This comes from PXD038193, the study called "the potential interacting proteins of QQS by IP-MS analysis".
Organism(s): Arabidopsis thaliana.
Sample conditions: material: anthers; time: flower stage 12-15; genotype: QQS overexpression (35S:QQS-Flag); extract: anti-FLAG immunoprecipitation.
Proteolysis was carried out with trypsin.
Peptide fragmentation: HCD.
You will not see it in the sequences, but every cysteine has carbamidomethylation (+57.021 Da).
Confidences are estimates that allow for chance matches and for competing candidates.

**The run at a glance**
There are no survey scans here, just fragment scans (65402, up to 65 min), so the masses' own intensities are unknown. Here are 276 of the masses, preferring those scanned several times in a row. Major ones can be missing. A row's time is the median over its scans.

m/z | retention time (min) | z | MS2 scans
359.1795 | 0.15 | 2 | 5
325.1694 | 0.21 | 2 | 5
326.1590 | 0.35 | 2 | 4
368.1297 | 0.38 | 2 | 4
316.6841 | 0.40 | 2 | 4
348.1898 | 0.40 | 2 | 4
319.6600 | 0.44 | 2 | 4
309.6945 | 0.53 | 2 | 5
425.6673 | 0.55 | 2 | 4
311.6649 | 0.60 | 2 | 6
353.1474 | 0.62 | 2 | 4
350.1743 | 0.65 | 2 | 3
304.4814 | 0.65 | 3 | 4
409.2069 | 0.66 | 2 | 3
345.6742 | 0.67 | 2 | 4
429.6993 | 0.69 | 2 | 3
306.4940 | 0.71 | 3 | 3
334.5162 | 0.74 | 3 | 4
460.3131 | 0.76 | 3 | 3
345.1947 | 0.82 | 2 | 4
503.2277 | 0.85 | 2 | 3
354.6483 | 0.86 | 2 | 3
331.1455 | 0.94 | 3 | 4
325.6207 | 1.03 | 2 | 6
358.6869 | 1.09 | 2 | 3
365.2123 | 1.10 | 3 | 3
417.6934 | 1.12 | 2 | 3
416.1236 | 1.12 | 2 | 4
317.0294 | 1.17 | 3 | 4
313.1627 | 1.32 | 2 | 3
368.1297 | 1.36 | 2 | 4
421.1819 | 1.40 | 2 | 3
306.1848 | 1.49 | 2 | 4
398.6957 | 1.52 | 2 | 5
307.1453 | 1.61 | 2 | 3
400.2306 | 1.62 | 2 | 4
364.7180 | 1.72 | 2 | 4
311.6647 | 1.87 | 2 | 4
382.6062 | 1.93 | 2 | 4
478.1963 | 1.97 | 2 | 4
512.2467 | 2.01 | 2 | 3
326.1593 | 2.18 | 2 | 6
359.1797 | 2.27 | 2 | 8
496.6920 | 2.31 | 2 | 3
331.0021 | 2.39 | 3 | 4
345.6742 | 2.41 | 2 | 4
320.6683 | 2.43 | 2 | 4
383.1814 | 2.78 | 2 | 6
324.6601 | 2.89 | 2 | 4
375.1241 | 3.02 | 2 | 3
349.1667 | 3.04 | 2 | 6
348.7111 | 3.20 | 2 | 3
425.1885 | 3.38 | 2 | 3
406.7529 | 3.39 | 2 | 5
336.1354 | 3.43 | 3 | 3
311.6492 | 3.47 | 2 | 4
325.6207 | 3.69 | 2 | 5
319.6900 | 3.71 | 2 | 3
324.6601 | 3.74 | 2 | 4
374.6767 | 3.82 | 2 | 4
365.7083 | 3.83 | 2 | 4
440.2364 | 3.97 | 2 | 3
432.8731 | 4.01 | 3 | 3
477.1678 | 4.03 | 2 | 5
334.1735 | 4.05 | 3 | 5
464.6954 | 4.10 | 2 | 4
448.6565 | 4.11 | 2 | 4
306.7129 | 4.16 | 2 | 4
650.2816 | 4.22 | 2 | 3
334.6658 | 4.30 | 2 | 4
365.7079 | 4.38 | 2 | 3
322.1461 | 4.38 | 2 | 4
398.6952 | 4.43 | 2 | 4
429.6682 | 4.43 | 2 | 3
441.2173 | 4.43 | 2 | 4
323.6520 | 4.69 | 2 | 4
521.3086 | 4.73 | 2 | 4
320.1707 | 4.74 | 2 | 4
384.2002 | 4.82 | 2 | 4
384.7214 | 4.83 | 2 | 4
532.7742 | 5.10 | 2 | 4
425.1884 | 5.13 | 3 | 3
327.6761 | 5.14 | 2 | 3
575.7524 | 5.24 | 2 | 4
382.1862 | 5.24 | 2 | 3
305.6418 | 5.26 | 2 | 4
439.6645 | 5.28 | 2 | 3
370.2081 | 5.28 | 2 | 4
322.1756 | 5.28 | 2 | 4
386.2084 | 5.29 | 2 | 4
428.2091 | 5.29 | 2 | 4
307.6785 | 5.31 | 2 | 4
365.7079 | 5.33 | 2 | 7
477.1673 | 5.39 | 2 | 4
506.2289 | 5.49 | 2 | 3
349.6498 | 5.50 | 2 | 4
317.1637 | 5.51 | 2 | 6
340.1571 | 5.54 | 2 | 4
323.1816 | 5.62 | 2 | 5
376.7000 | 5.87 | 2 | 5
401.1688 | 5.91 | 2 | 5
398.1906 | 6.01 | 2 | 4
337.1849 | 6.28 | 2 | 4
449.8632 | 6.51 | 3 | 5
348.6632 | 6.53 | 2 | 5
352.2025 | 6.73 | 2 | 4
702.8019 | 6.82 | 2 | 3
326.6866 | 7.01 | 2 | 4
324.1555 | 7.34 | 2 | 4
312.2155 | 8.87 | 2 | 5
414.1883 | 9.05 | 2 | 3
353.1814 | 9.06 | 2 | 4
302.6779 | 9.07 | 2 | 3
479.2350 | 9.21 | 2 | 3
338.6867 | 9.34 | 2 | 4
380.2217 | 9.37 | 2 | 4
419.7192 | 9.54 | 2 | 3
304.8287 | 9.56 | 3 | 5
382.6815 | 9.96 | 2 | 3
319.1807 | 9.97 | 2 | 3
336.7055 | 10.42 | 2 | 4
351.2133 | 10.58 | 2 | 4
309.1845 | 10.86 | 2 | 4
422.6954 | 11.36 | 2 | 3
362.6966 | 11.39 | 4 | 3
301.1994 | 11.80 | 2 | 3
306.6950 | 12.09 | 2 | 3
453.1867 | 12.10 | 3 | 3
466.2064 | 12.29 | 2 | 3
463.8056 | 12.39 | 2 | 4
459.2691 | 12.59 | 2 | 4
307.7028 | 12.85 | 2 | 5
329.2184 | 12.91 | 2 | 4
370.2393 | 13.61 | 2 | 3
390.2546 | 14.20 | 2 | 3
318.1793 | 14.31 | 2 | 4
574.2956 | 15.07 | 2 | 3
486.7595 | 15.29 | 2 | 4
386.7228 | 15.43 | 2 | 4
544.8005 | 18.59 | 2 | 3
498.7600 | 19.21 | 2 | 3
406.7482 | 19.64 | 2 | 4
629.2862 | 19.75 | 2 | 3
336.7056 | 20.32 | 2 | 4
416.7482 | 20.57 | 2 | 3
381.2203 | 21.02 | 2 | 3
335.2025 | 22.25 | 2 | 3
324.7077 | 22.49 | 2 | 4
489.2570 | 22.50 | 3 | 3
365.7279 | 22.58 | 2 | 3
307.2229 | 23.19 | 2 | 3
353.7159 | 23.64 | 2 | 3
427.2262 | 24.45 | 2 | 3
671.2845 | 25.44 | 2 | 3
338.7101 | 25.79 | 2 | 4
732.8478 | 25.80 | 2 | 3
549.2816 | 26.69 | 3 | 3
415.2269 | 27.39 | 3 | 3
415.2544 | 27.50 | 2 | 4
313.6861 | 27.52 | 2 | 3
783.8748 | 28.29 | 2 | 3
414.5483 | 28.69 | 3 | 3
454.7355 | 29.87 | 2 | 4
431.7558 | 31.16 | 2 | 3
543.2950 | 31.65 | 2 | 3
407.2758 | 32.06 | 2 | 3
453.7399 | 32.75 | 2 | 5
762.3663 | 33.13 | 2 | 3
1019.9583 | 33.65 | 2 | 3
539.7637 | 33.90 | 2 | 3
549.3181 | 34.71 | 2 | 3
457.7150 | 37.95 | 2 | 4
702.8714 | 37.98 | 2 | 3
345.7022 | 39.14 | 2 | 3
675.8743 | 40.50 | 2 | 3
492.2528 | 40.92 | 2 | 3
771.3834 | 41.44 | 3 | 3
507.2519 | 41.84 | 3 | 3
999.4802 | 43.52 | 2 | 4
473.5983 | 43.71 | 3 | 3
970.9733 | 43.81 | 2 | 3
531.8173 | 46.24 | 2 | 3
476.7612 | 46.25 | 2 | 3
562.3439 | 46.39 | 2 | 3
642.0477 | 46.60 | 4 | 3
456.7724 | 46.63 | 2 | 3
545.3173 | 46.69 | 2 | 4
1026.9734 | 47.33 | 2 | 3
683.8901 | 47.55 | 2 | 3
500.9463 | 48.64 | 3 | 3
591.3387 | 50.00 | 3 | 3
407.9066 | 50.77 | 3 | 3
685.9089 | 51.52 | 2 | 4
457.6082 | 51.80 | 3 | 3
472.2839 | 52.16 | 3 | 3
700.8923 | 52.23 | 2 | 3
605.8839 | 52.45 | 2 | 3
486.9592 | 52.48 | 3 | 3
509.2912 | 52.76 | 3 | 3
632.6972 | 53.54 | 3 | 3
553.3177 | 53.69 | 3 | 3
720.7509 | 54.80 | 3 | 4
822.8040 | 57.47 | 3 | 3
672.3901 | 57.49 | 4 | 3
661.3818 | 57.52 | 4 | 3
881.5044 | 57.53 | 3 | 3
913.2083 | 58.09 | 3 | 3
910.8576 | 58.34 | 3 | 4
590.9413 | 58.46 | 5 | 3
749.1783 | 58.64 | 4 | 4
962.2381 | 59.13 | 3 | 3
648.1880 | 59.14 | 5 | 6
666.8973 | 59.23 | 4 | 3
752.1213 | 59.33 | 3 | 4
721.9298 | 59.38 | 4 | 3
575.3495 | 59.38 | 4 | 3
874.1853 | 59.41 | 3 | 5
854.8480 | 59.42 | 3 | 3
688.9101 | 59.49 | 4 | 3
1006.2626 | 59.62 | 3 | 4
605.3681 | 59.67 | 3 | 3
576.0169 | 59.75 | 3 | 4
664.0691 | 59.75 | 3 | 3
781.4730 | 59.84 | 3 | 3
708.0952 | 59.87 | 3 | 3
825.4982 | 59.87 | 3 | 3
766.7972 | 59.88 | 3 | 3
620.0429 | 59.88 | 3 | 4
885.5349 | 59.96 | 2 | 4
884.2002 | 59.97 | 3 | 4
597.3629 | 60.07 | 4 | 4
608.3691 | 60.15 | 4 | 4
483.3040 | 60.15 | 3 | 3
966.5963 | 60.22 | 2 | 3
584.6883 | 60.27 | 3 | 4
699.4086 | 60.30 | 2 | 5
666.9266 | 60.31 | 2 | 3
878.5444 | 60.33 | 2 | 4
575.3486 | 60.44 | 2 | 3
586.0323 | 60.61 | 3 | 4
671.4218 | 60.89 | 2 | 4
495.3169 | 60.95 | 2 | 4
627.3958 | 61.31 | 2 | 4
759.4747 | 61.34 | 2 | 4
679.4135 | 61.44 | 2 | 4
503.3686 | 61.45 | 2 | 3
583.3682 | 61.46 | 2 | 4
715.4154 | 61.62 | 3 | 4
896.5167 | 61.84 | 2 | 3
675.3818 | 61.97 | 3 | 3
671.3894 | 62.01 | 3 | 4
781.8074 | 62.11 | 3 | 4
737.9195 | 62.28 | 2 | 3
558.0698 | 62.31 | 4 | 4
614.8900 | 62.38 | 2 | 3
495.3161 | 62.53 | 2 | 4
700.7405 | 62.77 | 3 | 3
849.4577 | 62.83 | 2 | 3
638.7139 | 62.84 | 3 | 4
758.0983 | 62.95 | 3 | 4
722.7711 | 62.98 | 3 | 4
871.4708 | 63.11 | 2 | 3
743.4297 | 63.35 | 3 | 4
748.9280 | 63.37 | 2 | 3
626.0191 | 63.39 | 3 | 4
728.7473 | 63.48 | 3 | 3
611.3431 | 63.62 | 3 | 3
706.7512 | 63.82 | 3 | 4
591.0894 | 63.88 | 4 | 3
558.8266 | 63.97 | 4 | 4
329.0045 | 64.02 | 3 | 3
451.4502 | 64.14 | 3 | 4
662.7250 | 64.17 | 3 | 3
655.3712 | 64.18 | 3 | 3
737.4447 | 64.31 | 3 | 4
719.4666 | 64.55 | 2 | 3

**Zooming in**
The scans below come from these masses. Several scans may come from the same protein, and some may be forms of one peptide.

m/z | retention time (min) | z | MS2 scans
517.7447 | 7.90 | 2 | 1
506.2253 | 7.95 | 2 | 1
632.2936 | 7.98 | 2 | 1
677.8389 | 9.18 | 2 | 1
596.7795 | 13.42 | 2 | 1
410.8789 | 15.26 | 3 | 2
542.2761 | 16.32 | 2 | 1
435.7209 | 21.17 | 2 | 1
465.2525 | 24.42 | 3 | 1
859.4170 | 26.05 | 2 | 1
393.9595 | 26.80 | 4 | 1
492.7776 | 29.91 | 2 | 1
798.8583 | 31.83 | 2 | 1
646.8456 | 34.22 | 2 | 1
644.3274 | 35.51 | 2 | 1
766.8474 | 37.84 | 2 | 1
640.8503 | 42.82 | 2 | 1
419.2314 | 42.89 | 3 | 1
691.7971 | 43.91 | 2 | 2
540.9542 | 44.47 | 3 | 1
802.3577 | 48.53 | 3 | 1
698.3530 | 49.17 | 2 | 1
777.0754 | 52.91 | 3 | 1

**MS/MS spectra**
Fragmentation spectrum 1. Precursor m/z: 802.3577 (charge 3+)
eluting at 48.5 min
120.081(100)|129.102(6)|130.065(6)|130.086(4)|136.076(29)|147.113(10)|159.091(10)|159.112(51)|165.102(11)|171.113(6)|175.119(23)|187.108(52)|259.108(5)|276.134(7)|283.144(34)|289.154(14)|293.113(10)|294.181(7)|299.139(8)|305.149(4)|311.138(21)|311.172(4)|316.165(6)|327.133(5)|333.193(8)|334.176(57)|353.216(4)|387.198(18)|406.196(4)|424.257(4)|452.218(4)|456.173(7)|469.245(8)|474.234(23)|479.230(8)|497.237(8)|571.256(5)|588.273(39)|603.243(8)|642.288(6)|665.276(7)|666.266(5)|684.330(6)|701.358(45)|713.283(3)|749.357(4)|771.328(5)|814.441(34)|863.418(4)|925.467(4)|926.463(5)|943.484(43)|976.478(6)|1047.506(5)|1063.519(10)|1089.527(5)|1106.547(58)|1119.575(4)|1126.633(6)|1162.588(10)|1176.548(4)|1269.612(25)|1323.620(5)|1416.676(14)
Candidate sequences: {"FQDCETTTVFEATSEHLDFK": "90%"}
Fragment annotation: 120.081 -> imm(F), 129.102 -> y1-18, 130.086 -> y1-17, 147.113 -> y1, 259.108 -> b2-17, 276.134 -> b2, 294.181 -> y2, 863.418 -> y15^2+, 976.478 -> y8, 1047.506 -> y9, 1176.548 -> y10, 1323.620 -> y11

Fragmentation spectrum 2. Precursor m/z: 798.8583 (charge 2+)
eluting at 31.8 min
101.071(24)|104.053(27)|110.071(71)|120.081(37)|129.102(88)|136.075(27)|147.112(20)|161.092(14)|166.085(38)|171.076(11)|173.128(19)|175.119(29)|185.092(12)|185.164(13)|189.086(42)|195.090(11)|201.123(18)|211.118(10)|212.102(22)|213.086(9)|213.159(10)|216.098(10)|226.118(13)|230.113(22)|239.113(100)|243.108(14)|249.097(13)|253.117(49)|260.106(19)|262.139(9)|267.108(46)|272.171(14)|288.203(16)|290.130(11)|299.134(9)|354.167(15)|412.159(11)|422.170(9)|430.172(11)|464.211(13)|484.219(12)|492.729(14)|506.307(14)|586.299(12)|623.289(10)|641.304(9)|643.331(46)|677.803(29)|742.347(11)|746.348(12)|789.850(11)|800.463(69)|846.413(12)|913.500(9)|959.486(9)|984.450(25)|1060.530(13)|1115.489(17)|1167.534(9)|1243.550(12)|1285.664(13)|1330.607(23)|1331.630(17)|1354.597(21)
Candidate sequences: {"HEYCESAVDFIAR": "90%"}
Fragment annotation: 110.071 -> imm(H), 120.081 -> imm(F), 136.075 -> imm(Y), 175.119 -> y1, 239.113 -> a2, 249.097 -> b2-18, 267.108 -> b2, 412.159 -> b3-18, 430.172 -> b3, 506.307 -> y4, 789.850 -> precursor-18^2+, 1167.534 -> y10, 1330.607 -> y11

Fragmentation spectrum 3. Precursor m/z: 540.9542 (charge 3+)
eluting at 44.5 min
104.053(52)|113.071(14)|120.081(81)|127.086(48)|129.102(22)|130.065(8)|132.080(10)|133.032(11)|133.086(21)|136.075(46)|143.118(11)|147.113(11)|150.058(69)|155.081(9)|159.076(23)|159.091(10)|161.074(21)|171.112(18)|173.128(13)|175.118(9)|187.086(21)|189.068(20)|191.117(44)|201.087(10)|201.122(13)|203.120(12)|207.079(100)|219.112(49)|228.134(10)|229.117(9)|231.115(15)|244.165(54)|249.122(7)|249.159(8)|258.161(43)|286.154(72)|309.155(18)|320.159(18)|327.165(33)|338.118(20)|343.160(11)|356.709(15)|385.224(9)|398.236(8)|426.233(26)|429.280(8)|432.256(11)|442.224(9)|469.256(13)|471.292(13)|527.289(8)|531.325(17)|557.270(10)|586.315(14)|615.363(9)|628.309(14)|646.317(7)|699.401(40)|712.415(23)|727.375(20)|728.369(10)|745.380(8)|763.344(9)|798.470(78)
Candidate sequences: {"LGFAEVEYPWGKPK": "90%"}
Fragment annotation: 120.081 -> imm(F), 129.102 -> y1-18, 136.075 -> imm(Y), 143.118 -> a2, 147.113 -> y1, 159.091 -> imm(W), 171.112 -> b2, 244.165 -> y2, 356.709 -> y6^2+, 429.280 -> y4, 469.256 -> int PWGK, 615.363 -> y5, 712.415 -> y6, 728.369 -> b7-18, 745.380 -> y13-18^2+

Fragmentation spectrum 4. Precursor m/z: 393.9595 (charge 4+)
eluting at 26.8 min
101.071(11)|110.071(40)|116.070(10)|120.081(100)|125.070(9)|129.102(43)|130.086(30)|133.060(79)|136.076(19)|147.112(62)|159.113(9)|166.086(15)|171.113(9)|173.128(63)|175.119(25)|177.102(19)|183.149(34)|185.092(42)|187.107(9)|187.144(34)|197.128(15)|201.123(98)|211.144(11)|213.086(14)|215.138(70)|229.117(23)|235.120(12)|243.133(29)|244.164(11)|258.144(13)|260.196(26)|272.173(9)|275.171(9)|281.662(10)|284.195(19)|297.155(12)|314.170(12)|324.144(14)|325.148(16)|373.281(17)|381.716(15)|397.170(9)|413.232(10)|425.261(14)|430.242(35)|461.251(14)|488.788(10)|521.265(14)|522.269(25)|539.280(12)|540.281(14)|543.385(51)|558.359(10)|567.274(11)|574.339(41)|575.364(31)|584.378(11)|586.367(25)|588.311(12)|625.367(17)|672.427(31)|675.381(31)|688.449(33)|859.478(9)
Candidate sequences: {"DPPSVAFPHHELVK": "99%"}
Fragment annotation: 110.071 -> imm(H), 120.081 -> imm(F), 129.102 -> y1-18, 130.086 -> y1-17, 147.112 -> y1, 185.092 -> a2, 213.086 -> b2, 258.144 -> int SVA, 381.716 -> y6^2+, 397.170 -> b4, 430.242 -> y7^2+, 539.280 -> a6, 567.274 -> b6, 625.367 -> y5, 859.478 -> y7

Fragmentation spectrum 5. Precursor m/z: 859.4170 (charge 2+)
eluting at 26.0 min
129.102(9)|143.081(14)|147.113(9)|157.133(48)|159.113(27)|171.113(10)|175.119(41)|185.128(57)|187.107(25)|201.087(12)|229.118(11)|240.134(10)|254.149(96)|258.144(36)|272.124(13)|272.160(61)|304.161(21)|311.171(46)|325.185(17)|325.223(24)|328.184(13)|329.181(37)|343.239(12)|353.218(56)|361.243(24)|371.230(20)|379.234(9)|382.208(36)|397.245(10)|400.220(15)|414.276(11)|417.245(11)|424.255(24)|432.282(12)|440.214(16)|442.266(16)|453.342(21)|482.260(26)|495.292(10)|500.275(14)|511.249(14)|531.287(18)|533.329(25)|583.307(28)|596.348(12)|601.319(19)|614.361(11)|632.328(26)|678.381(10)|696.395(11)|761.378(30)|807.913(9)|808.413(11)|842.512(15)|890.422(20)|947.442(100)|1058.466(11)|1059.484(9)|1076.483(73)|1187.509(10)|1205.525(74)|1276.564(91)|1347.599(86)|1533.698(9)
Candidate sequences: {"ALSVAAEEGEETNLER": "99%"}
Fragment annotation: 143.081 -> int AA, 157.133 -> a2, 159.113 -> int SV-28, 171.113 -> int VA, 175.119 -> y1, 185.128 -> b2, 187.107 -> int SV, 201.087 -> int AE, 240.134 -> int SVA-18, 254.149 -> b3-18, 258.144 -> int SVA, 272.124 -> int AAE, 272.160 -> b3, 304.161 -> y2, 311.171 -> int TNL-18, 329.181 -> int TNL, 353.218 -> b4-18, 371.230 -> b4, 400.220 -> y3-17, 417.245 -> y3, 424.255 -> b5-18, 442.266 -> b5, 495.292 -> b6-18, 531.287 -> y4, 761.378 -> y6, 890.422 -> y7, 947.442 -> y8, 1058.466 -> y9-18, 1076.483 -> y9, 1187.509 -> y10-18, 1205.525 -> y10, 1276.564 -> y11, 1347.599 -> y12, 1533.698 -> y14

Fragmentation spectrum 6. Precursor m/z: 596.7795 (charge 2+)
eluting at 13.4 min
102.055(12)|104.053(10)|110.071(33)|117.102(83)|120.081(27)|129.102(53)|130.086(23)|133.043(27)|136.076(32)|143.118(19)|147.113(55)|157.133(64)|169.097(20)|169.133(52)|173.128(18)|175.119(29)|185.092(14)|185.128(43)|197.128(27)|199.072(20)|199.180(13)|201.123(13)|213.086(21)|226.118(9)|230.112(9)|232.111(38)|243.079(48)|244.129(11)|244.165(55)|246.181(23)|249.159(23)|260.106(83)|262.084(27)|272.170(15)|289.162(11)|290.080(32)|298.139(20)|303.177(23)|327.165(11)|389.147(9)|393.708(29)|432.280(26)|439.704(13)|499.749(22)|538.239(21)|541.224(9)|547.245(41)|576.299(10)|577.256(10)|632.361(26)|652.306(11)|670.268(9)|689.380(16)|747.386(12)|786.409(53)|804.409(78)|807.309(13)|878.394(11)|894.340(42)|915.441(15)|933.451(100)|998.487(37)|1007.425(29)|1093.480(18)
Candidate sequences: {"VCEGDAESVVK": "99%"}
Fragment annotation: 102.055 -> imm(E), 129.102 -> y1-18, 130.086 -> y1-17, 133.043 -> imm(C(cam)), 147.113 -> y1, 232.111 -> a2, 246.181 -> y2, 260.106 -> b2, 389.147 -> b3, 432.280 -> y4, 538.239 -> y10-18^2+, 547.245 -> y10^2+, 632.361 -> y6, 747.386 -> y7, 804.409 -> y8, 915.441 -> y9-18, 933.451 -> y9, 1093.480 -> y10

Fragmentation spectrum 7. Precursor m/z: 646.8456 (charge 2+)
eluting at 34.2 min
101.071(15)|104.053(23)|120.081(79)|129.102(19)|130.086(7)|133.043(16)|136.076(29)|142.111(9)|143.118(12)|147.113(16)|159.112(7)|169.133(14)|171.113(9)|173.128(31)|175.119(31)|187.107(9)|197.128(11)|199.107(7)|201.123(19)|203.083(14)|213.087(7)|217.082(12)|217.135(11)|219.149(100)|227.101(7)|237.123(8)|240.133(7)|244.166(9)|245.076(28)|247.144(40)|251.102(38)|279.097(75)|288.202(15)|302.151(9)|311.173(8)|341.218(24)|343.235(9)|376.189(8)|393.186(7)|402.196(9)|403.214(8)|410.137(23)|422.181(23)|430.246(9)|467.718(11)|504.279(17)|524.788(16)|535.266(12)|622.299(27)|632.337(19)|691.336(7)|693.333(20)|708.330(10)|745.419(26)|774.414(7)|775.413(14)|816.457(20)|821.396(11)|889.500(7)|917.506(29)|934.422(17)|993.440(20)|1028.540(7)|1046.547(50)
Candidate sequences: {"FVETALQSELR": "99%"}
Fragment annotation: 101.071 -> imm(Q), 120.081 -> imm(F), 175.119 -> y1, 219.149 -> a2, 247.144 -> b2, 288.202 -> y2, 376.189 -> b3, 504.279 -> y4, 632.337 -> y5, 745.419 -> y6, 816.457 -> y7, 917.506 -> y8, 1028.540 -> y9-18, 1046.547 -> y9

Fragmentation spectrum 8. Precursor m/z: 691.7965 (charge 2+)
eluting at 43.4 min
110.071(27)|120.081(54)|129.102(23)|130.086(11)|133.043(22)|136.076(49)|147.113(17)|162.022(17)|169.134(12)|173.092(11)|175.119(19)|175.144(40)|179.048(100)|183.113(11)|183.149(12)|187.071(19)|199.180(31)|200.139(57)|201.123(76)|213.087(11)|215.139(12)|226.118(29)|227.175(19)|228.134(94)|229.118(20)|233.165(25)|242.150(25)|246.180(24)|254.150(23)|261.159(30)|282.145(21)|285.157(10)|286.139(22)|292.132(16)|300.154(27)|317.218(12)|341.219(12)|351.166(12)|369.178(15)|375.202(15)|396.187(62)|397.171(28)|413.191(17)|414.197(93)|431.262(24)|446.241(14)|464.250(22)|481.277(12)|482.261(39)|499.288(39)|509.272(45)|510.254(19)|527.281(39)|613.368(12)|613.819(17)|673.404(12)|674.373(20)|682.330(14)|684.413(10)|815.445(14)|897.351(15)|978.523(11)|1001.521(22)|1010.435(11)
Candidate sequences: {"FQHWFEDTLC": "90%"}
Fragment annotation: 110.071 -> imm(H), 120.081 -> imm(F), 133.043 -> imm(C(cam)), 179.048 -> y1, 292.132 -> y2, 413.191 -> b3

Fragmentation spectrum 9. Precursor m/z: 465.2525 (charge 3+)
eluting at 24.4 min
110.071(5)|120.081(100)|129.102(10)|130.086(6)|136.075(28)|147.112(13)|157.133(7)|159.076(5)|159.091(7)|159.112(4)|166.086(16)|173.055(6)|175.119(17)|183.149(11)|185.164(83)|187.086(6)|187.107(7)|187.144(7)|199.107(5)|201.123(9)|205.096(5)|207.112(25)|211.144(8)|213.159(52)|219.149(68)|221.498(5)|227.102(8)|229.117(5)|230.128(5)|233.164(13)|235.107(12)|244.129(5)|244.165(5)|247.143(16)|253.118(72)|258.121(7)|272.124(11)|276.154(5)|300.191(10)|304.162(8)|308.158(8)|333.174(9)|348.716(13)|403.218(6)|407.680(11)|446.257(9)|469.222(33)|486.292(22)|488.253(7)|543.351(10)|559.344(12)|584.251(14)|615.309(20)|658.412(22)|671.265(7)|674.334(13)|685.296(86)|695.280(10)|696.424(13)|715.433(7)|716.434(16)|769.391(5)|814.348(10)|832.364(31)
Candidate sequences: no reliable match

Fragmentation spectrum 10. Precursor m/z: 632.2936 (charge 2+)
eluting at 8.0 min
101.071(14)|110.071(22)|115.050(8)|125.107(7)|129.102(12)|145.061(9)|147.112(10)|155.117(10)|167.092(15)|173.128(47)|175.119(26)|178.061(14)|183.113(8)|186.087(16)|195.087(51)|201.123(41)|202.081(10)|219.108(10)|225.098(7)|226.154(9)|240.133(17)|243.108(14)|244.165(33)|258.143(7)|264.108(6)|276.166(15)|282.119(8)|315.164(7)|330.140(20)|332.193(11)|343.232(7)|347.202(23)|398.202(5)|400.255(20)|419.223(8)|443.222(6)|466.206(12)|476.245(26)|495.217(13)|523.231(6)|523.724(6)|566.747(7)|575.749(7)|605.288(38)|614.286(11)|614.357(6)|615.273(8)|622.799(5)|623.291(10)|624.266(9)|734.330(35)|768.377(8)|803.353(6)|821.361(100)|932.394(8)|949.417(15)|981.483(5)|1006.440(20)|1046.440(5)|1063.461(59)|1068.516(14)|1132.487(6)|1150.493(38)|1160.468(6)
Candidate sequences: {"LSGGQSEEEATR": "99%"}
Fragment annotation: 101.071 -> imm(Q), 115.050 -> int GG, 145.061 -> int SG, 173.128 -> a2, 175.119 -> y1, 183.113 -> b2-18, 186.087 -> int GQ, 201.123 -> b2, 202.081 -> int SGG, 240.133 -> b3-18, 243.108 -> int GGQ, 258.143 -> b3, 276.166 -> y2, 315.164 -> b4, 330.140 -> int SGGQ, 347.202 -> y3, 443.222 -> b5, 466.206 -> y8-18^2+, 476.245 -> y4, 523.231 -> y10-18^2+, 523.724 -> y10-17^2+, 566.747 -> y11-18^2+, 575.749 -> y11^2+, 605.288 -> y5, 623.291 -> precursor-18^2+, 734.330 -> y6, 803.353 -> y7-18, 821.361 -> y7, 932.394 -> y8-17, 949.417 -> y8, 1006.440 -> y9, 1046.440 -> y10-17, 1063.461 -> y10, 1132.487 -> y11-18, 1150.493 -> y11

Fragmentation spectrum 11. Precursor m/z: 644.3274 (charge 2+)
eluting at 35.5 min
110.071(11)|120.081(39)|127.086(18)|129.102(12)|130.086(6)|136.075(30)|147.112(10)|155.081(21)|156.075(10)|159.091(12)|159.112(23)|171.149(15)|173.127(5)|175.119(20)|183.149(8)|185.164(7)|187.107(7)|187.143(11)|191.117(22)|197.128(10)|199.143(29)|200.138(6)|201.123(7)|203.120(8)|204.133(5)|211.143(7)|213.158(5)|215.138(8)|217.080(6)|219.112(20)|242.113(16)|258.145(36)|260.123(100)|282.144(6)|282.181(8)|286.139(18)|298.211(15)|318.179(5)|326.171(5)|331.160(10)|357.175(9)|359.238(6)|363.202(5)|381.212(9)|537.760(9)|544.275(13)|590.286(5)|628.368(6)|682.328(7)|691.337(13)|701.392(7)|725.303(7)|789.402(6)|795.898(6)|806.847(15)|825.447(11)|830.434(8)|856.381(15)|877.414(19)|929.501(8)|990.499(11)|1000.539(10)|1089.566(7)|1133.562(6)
Candidate sequences: {"LTEYVFHLEH": "90%"}
Fragment annotation: 110.071 -> imm(H), 120.081 -> imm(F), 136.075 -> imm(Y), 156.075 -> y1, 187.143 -> a2, 197.128 -> b2-18, 215.138 -> b2, 326.171 -> b3-18, 682.328 -> y5

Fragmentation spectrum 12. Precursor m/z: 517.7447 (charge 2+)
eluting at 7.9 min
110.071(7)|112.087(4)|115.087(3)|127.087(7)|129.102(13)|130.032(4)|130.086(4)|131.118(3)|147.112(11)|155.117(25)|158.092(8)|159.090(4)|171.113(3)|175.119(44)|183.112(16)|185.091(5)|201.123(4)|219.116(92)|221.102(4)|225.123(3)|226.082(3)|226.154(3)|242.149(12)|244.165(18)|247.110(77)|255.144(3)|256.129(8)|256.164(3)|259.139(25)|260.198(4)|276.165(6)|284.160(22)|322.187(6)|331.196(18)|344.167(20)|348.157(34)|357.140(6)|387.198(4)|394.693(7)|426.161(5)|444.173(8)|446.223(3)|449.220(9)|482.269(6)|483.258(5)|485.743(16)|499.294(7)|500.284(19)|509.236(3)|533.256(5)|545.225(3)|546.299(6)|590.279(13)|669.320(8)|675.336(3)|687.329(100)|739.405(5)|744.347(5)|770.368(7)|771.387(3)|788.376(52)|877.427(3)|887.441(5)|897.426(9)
Candidate sequences: {"M[Oxidation]VTPGSDSPK": "99%"}
Fragment annotation: 129.102 -> y1-18, 130.086 -> y1-17, 147.112 -> y1, 183.112 -> b2-64, 185.091 -> int SP, 201.123 -> int VT, 219.116 -> a2, 226.154 -> y2-18, 244.165 -> y2, 247.110 -> b2, 256.129 -> int TPG, 284.160 -> b3-64, 331.196 -> y3, 344.167 -> y7^2+, 348.157 -> b3, 357.140 -> int PGSD, 394.693 -> y8^2+, 444.173 -> int PGSDS, 446.223 -> y4, 485.743 -> precursor-64^2+, 533.256 -> y5, 590.279 -> y6, 669.320 -> y7-18, 687.329 -> y7, 770.368 -> y8-18, 788.376 -> y8, 887.441 -> y9

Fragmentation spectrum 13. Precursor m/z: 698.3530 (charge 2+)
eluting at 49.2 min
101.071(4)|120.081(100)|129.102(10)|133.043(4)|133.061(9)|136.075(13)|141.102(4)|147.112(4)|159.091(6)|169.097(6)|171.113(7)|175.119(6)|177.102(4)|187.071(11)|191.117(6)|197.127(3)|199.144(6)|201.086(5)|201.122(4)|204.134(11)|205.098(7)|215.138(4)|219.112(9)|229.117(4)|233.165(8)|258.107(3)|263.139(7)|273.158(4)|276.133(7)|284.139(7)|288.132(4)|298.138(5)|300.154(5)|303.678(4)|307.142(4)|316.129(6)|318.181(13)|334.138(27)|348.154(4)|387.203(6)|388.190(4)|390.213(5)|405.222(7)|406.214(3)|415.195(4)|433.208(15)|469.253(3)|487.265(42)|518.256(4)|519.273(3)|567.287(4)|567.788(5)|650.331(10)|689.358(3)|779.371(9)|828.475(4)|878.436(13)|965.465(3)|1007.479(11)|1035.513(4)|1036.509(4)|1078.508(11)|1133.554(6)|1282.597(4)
Compared with scan 3, this peptide measures about 225.15 Da lighter. Recurring here: that scan's b2 and y1. Moved by the same mass: scan 3's y4 to 204.134 (y2 here), y5 to 390.213 (y3 here), y6 to 487.265 (y4 here).
Candidate sequences: {"LGFAEVEYPWGK": "99%"}
Fragment annotation: 120.081 -> imm(F), 129.102 -> y1-18, 136.075 -> imm(Y), 147.112 -> y1, 159.091 -> imm(W), 171.113 -> b2, 177.102 -> int GF-28, 191.117 -> int FA-28, 201.086 -> int AE, 201.122 -> int EV-28, 204.134 -> y2, 205.098 -> int GF, 219.112 -> int FA, 229.117 -> int EV, 276.133 -> int GFA, 284.139 -> int PW, 300.154 -> int AEV, 318.181 -> b3, 348.154 -> int FAE, 390.213 -> y3, 469.253 -> y4-18, 487.265 -> y4, 518.256 -> b5, 650.331 -> y5, 779.371 -> y6, 878.436 -> y7, 1007.479 -> y8, 1078.508 -> y9, 1282.597 -> y11

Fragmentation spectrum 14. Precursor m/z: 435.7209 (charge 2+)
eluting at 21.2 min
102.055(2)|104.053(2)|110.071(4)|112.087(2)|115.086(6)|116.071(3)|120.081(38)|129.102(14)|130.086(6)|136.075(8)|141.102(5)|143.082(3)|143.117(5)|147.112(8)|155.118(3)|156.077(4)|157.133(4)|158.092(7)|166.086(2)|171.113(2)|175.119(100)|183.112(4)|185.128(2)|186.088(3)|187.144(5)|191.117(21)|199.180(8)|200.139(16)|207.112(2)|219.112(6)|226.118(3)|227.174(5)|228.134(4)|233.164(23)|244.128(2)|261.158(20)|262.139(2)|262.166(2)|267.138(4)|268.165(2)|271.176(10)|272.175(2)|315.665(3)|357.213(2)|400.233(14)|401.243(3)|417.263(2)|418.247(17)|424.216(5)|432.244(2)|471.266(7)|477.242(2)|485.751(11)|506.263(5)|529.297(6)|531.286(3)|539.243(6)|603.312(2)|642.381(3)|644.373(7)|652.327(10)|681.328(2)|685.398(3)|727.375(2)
Candidate sequences: {"AFLDYNK": "90%"}
Fragment annotation: 120.081 -> imm(F), 129.102 -> y1-18, 130.086 -> y1-17, 136.075 -> imm(Y), 147.112 -> y1, 191.117 -> a2, 219.112 -> b2, 244.128 -> y2-17, 261.158 -> y2, 424.216 -> y3, 539.243 -> y4, 652.327 -> y5

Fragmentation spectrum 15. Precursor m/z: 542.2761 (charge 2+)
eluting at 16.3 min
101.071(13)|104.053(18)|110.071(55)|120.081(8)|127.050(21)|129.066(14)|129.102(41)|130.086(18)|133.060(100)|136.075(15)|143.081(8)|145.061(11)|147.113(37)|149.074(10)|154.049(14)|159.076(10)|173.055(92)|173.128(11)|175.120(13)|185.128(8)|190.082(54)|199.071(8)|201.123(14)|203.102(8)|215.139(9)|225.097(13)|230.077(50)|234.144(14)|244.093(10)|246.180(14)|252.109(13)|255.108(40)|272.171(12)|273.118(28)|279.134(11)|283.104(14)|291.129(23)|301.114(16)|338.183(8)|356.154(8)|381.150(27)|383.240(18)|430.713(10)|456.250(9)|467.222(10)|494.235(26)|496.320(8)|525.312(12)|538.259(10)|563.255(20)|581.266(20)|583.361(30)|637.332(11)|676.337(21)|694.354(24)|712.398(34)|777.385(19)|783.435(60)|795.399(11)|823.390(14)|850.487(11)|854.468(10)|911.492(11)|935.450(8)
Candidate sequences: {"GDGAAESLHVK": "99%"}
Fragment annotation: 110.071 -> imm(H), 129.102 -> y1-18, 130.086 -> y1-17, 145.061 -> a2, 147.113 -> y1, 173.055 -> b2, 230.077 -> b3, 244.093 -> int DGA, 246.180 -> y2, 273.118 -> a4, 283.104 -> b4-18, 301.114 -> b4, 338.183 -> int SLH, 383.240 -> y3, 456.250 -> y9^2+, 467.222 -> int ESLH, 496.320 -> y4, 583.361 -> y5, 712.398 -> y6, 783.435 -> y7, 854.468 -> y8, 911.492 -> y9

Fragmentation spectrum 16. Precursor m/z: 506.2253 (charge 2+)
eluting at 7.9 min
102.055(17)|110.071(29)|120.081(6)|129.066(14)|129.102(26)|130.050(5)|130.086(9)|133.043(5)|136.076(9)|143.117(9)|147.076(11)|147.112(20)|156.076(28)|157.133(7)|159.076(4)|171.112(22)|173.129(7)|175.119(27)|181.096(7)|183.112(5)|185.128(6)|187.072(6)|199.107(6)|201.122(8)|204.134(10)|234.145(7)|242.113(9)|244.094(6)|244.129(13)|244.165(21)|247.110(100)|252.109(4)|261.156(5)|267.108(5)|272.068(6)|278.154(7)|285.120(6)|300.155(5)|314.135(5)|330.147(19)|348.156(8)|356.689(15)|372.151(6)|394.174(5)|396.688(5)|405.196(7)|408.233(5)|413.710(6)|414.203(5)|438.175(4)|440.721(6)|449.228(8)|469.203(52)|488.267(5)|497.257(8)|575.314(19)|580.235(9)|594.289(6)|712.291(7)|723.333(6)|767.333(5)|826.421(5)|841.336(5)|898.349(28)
Candidate sequences: {"IGENEPSEH": "99%"}
Fragment annotation: 102.055 -> imm(E), 110.071 -> imm(H), 143.117 -> a2, 156.076 -> y1, 171.112 -> b2, 267.108 -> y2-18, 285.120 -> y2, 300.155 -> b3, 314.135 -> int EPS, 372.151 -> y3, 414.203 -> b4, 469.203 -> y4, 580.235 -> y5-18, 712.291 -> y6, 841.336 -> y7, 898.349 -> y8

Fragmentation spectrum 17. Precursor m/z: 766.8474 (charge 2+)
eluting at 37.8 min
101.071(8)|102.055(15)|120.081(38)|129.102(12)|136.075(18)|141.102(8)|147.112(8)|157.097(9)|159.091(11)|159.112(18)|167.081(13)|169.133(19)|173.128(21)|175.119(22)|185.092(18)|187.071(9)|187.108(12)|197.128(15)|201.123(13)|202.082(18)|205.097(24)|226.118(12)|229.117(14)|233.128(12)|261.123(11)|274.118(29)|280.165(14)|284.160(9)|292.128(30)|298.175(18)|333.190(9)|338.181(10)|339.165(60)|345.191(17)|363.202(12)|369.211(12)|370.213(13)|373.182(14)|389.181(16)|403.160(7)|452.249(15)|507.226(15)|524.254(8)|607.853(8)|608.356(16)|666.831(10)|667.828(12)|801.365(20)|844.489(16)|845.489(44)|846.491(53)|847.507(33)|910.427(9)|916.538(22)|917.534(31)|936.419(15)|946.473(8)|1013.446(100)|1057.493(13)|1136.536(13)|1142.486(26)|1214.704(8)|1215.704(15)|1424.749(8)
Candidate sequences: {"FGSVEPDNYWYR": "99%"}
Fragment annotation: 102.055 -> imm(E), 120.081 -> imm(F), 136.075 -> imm(Y), 159.091 -> imm(W), 175.119 -> y1, 205.097 -> b2, 274.118 -> b3-18, 292.128 -> b3, 338.181 -> y2, 373.182 -> b4-18, 507.226 -> y7^2+, 801.365 -> y5, 1013.446 -> y7, 1142.486 -> y8

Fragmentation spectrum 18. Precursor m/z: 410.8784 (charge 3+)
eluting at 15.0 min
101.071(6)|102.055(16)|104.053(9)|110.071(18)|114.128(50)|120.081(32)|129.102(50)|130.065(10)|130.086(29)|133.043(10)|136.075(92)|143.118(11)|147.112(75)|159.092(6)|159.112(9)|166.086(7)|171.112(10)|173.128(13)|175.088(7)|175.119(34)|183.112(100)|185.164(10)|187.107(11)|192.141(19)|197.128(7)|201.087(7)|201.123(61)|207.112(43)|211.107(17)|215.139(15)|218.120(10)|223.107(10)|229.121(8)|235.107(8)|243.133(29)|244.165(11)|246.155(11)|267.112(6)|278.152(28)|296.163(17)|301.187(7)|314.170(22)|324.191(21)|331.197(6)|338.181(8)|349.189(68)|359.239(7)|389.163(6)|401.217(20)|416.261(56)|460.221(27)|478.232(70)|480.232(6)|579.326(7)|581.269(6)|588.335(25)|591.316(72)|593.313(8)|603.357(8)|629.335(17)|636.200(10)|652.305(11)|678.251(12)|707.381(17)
Candidate sequences: {"SIHENAYGLAR": "99%"}
Fragment annotation: 102.055 -> imm(E), 110.071 -> imm(H), 136.075 -> imm(Y), 173.128 -> a2, 175.119 -> y1, 183.112 -> b2-18, 201.123 -> b2, 246.155 -> y2, 338.181 -> b3, 359.239 -> y3, 416.261 -> y4, 579.326 -> y5, 581.269 -> b5, 652.305 -> b6

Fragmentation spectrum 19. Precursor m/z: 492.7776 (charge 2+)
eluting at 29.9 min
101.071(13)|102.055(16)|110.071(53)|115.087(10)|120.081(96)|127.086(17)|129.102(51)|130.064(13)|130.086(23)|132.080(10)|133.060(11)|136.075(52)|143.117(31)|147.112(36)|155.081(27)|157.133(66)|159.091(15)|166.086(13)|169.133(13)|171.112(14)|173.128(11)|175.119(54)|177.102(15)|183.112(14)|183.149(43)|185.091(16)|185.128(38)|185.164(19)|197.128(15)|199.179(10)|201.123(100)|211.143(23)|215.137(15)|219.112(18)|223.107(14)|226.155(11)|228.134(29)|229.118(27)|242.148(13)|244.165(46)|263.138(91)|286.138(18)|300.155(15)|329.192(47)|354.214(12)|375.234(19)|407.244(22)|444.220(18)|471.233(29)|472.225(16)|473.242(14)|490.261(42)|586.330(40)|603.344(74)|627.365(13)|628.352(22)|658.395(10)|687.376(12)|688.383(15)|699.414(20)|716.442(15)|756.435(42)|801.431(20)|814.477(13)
Candidate sequences: {"GGGPILDSLR": "99%"}
Fragment annotation: 175.119 -> y1, 375.234 -> y3, 407.244 -> y7^2+, 490.261 -> y4, 603.344 -> y5

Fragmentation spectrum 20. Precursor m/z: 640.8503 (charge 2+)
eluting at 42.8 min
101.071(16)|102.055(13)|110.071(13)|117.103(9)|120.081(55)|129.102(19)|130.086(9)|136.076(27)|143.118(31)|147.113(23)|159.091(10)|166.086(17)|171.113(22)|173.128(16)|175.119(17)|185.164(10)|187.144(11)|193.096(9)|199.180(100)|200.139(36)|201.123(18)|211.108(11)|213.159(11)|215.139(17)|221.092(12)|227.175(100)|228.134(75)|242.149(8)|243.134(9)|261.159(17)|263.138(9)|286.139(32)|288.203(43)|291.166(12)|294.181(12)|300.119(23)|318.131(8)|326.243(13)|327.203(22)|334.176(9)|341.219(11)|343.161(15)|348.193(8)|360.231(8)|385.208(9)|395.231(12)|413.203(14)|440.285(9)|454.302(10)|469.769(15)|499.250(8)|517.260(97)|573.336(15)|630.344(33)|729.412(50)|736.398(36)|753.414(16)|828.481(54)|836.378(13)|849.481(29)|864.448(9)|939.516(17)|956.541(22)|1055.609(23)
Candidate sequences: {"ESTILYAVDIR selected as M+1": "99%"}
Fragment annotation: 102.055 -> a1, 136.076 -> imm(Y), 175.119 -> y1, 288.203 -> y2, 300.119 -> b3-18, 318.131 -> b3, 413.203 -> b4-18, 573.336 -> y5, 736.398 -> y6, 849.481 -> y7

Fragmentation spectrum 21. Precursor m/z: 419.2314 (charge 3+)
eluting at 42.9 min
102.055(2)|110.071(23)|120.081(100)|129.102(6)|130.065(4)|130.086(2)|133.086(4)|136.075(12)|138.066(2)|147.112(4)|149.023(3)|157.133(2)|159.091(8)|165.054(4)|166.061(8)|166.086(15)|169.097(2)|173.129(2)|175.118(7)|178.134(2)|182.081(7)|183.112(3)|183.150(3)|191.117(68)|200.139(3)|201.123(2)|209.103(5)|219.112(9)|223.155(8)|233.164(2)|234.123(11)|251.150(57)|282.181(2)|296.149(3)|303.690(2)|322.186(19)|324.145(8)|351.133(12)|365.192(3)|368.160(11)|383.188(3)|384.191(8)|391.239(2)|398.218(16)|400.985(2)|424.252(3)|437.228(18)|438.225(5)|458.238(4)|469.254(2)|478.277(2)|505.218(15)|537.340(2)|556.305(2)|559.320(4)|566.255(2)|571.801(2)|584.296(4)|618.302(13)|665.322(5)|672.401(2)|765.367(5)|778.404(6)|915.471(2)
Candidate sequences: {"LNLHLVEDFR": "99%"}
Fragment annotation: 102.055 -> imm(E), 110.071 -> imm(H), 120.081 -> imm(F), 175.118 -> y1, 200.139 -> a2, 219.112 -> y3^2+, 322.186 -> y2, 365.192 -> int NLH, 458.238 -> y7^2+, 478.277 -> b4, 566.255 -> y4, 571.801 -> y9^2+, 665.322 -> y5, 778.404 -> y6, 915.471 -> y7

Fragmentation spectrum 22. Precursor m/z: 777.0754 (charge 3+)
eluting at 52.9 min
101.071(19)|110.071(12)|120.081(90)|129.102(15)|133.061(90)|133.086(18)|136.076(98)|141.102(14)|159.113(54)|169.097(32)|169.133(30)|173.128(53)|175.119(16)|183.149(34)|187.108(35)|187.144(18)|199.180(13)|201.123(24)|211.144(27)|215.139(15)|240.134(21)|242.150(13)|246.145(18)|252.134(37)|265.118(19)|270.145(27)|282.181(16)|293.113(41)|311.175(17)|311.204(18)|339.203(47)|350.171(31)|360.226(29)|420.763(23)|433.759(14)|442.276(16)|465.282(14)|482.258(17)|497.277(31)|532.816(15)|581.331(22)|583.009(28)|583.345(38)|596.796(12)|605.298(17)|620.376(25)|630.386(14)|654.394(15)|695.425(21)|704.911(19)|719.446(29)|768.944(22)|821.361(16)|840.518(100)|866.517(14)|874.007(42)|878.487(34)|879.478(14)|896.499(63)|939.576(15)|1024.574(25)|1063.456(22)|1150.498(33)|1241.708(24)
Relative to scan 10, the neutral mass is about 1065.63 Da heavier. Recurring here: that scan's y1, y7, y10 and y11.
Candidate sequences: {"TVPAAVPAIVFLSGGQSEEEATR": "90%"}
Fragment annotation: 101.071 -> imm(Q), 120.081 -> imm(F), 173.128 -> a2, 175.119 -> y1, 201.123 -> b2, 821.361 -> y7, 1063.456 -> y10, 1150.498 -> y11

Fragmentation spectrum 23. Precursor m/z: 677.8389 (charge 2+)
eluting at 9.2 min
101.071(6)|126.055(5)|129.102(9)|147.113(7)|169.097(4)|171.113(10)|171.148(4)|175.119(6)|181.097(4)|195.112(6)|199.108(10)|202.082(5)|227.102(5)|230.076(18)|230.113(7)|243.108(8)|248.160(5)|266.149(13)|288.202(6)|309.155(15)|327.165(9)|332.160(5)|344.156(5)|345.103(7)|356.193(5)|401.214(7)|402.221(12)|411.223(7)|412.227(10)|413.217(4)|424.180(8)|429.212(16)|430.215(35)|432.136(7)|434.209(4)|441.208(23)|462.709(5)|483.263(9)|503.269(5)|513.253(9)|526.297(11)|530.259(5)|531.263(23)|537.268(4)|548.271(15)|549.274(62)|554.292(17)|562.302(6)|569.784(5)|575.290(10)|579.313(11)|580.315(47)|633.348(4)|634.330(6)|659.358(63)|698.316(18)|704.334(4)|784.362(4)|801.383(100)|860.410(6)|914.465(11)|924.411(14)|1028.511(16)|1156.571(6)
Candidate sequences: {"PTQNLPEGQQSR": "99%"}
Fragment annotation: 101.071 -> imm(Q), 171.113 -> a2, 175.119 -> y1, 181.097 -> b2-18, 199.108 -> b2, 309.155 -> b3-18, 327.165 -> b3, 344.156 -> y6-17^2+, 356.193 -> int QNL, 424.180 -> b4-17, 441.208 -> b4, 526.297 -> a5, 537.268 -> b5-17, 554.292 -> b5, 569.784 -> y10-18^2+, 575.290 -> y5, 704.334 -> y6, 784.362 -> y7-17, 801.383 -> y7, 914.465 -> y8, 1028.511 -> y9, 1156.571 -> y10

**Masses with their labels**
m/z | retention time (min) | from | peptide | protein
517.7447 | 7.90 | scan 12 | M[Oxidation]VTPGSDSPK | FBA8 (or a close relative)
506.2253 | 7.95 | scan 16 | IGENEPSEH | FBA8
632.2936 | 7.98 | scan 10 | LSGGQSEEEATR | FBA8 (or a close relative)
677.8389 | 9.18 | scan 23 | PTQNLPEGQQSR | At4g27700
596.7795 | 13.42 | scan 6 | VCEGDAESVVK | O-fucosyltransferase family protein (A0A654ERU4)
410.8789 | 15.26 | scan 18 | SIHENAYGLAR | FBA8
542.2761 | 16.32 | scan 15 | GDGAAESLHVK | FBA8
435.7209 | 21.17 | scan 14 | AFLDYNK | MJC20.26
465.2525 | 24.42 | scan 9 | not assigned | -
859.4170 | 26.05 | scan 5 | ALSVAAEEGEETNLER | GLC
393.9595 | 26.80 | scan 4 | DPPSVAFPHHELVK | GLC
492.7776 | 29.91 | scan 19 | GGGPILDSLR | SDP6
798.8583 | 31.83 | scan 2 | HEYCESAVDFIAR | SDP6
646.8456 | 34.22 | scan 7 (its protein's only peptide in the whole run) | FVETALQSELR | RRP45B (rests on one peptide)
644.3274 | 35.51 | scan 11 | LTEYVFHLEH | CSN8
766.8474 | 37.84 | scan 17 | FGSVEPDNYWYR | O-fucosyltransferase family protein (A0A654ERU4)
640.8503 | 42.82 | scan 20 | ESTILYAVDIR selected as M+1 | GLC
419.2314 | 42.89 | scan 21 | LNLHLVEDFR | O-fucosyltransferase family protein (A0A654ERU4)
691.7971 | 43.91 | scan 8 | FQHWFEDTLC | GLC
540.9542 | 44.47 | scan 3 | LGFAEVEYPWGKPK | GLC
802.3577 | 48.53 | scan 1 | FQDCETTTVFEATSEHLDFK | GLC
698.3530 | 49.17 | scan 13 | LGFAEVEYPWGK | GLC
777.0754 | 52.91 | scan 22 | TVPAAVPAIVFLSGGQSEEEATR | FBA8 (or a close relative)

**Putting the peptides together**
- Scans 1, 3, 4, 5, 8, 13 and 20: 7 peptides of Acyltransferase GLAUCE (GLC, O80816). These scans cover residues 210-243, 284-310, 388-401 and 441-450 of its 450 residues.
- Scans 2 and 19: 2 peptides of Glycerol-3-phosphate dehydrogenase SDP6, mitochondrial (SDP6, Q9SS48). These scans cover residues 36-45 and 555-567 of its 629 residues.
- Scans 6, 17 and 21: 3 peptides of O-fucosyltransferase family protein (AN1_LOCUS7477, A0A654ERU4). These scans cover residues 355-364 and 382-404 of its 568 residues.
- Scans 10, 12, 15, 16, 18 and 22: 6 peptides of Fructose-bisphosphate aldolase 8, cytosolic (FBA8, Q9LF98). These scans cover residues 149-168, 228-237, 254-276 and 344-354 of its 358 residues. 3 of the peptides could also come from a close relative.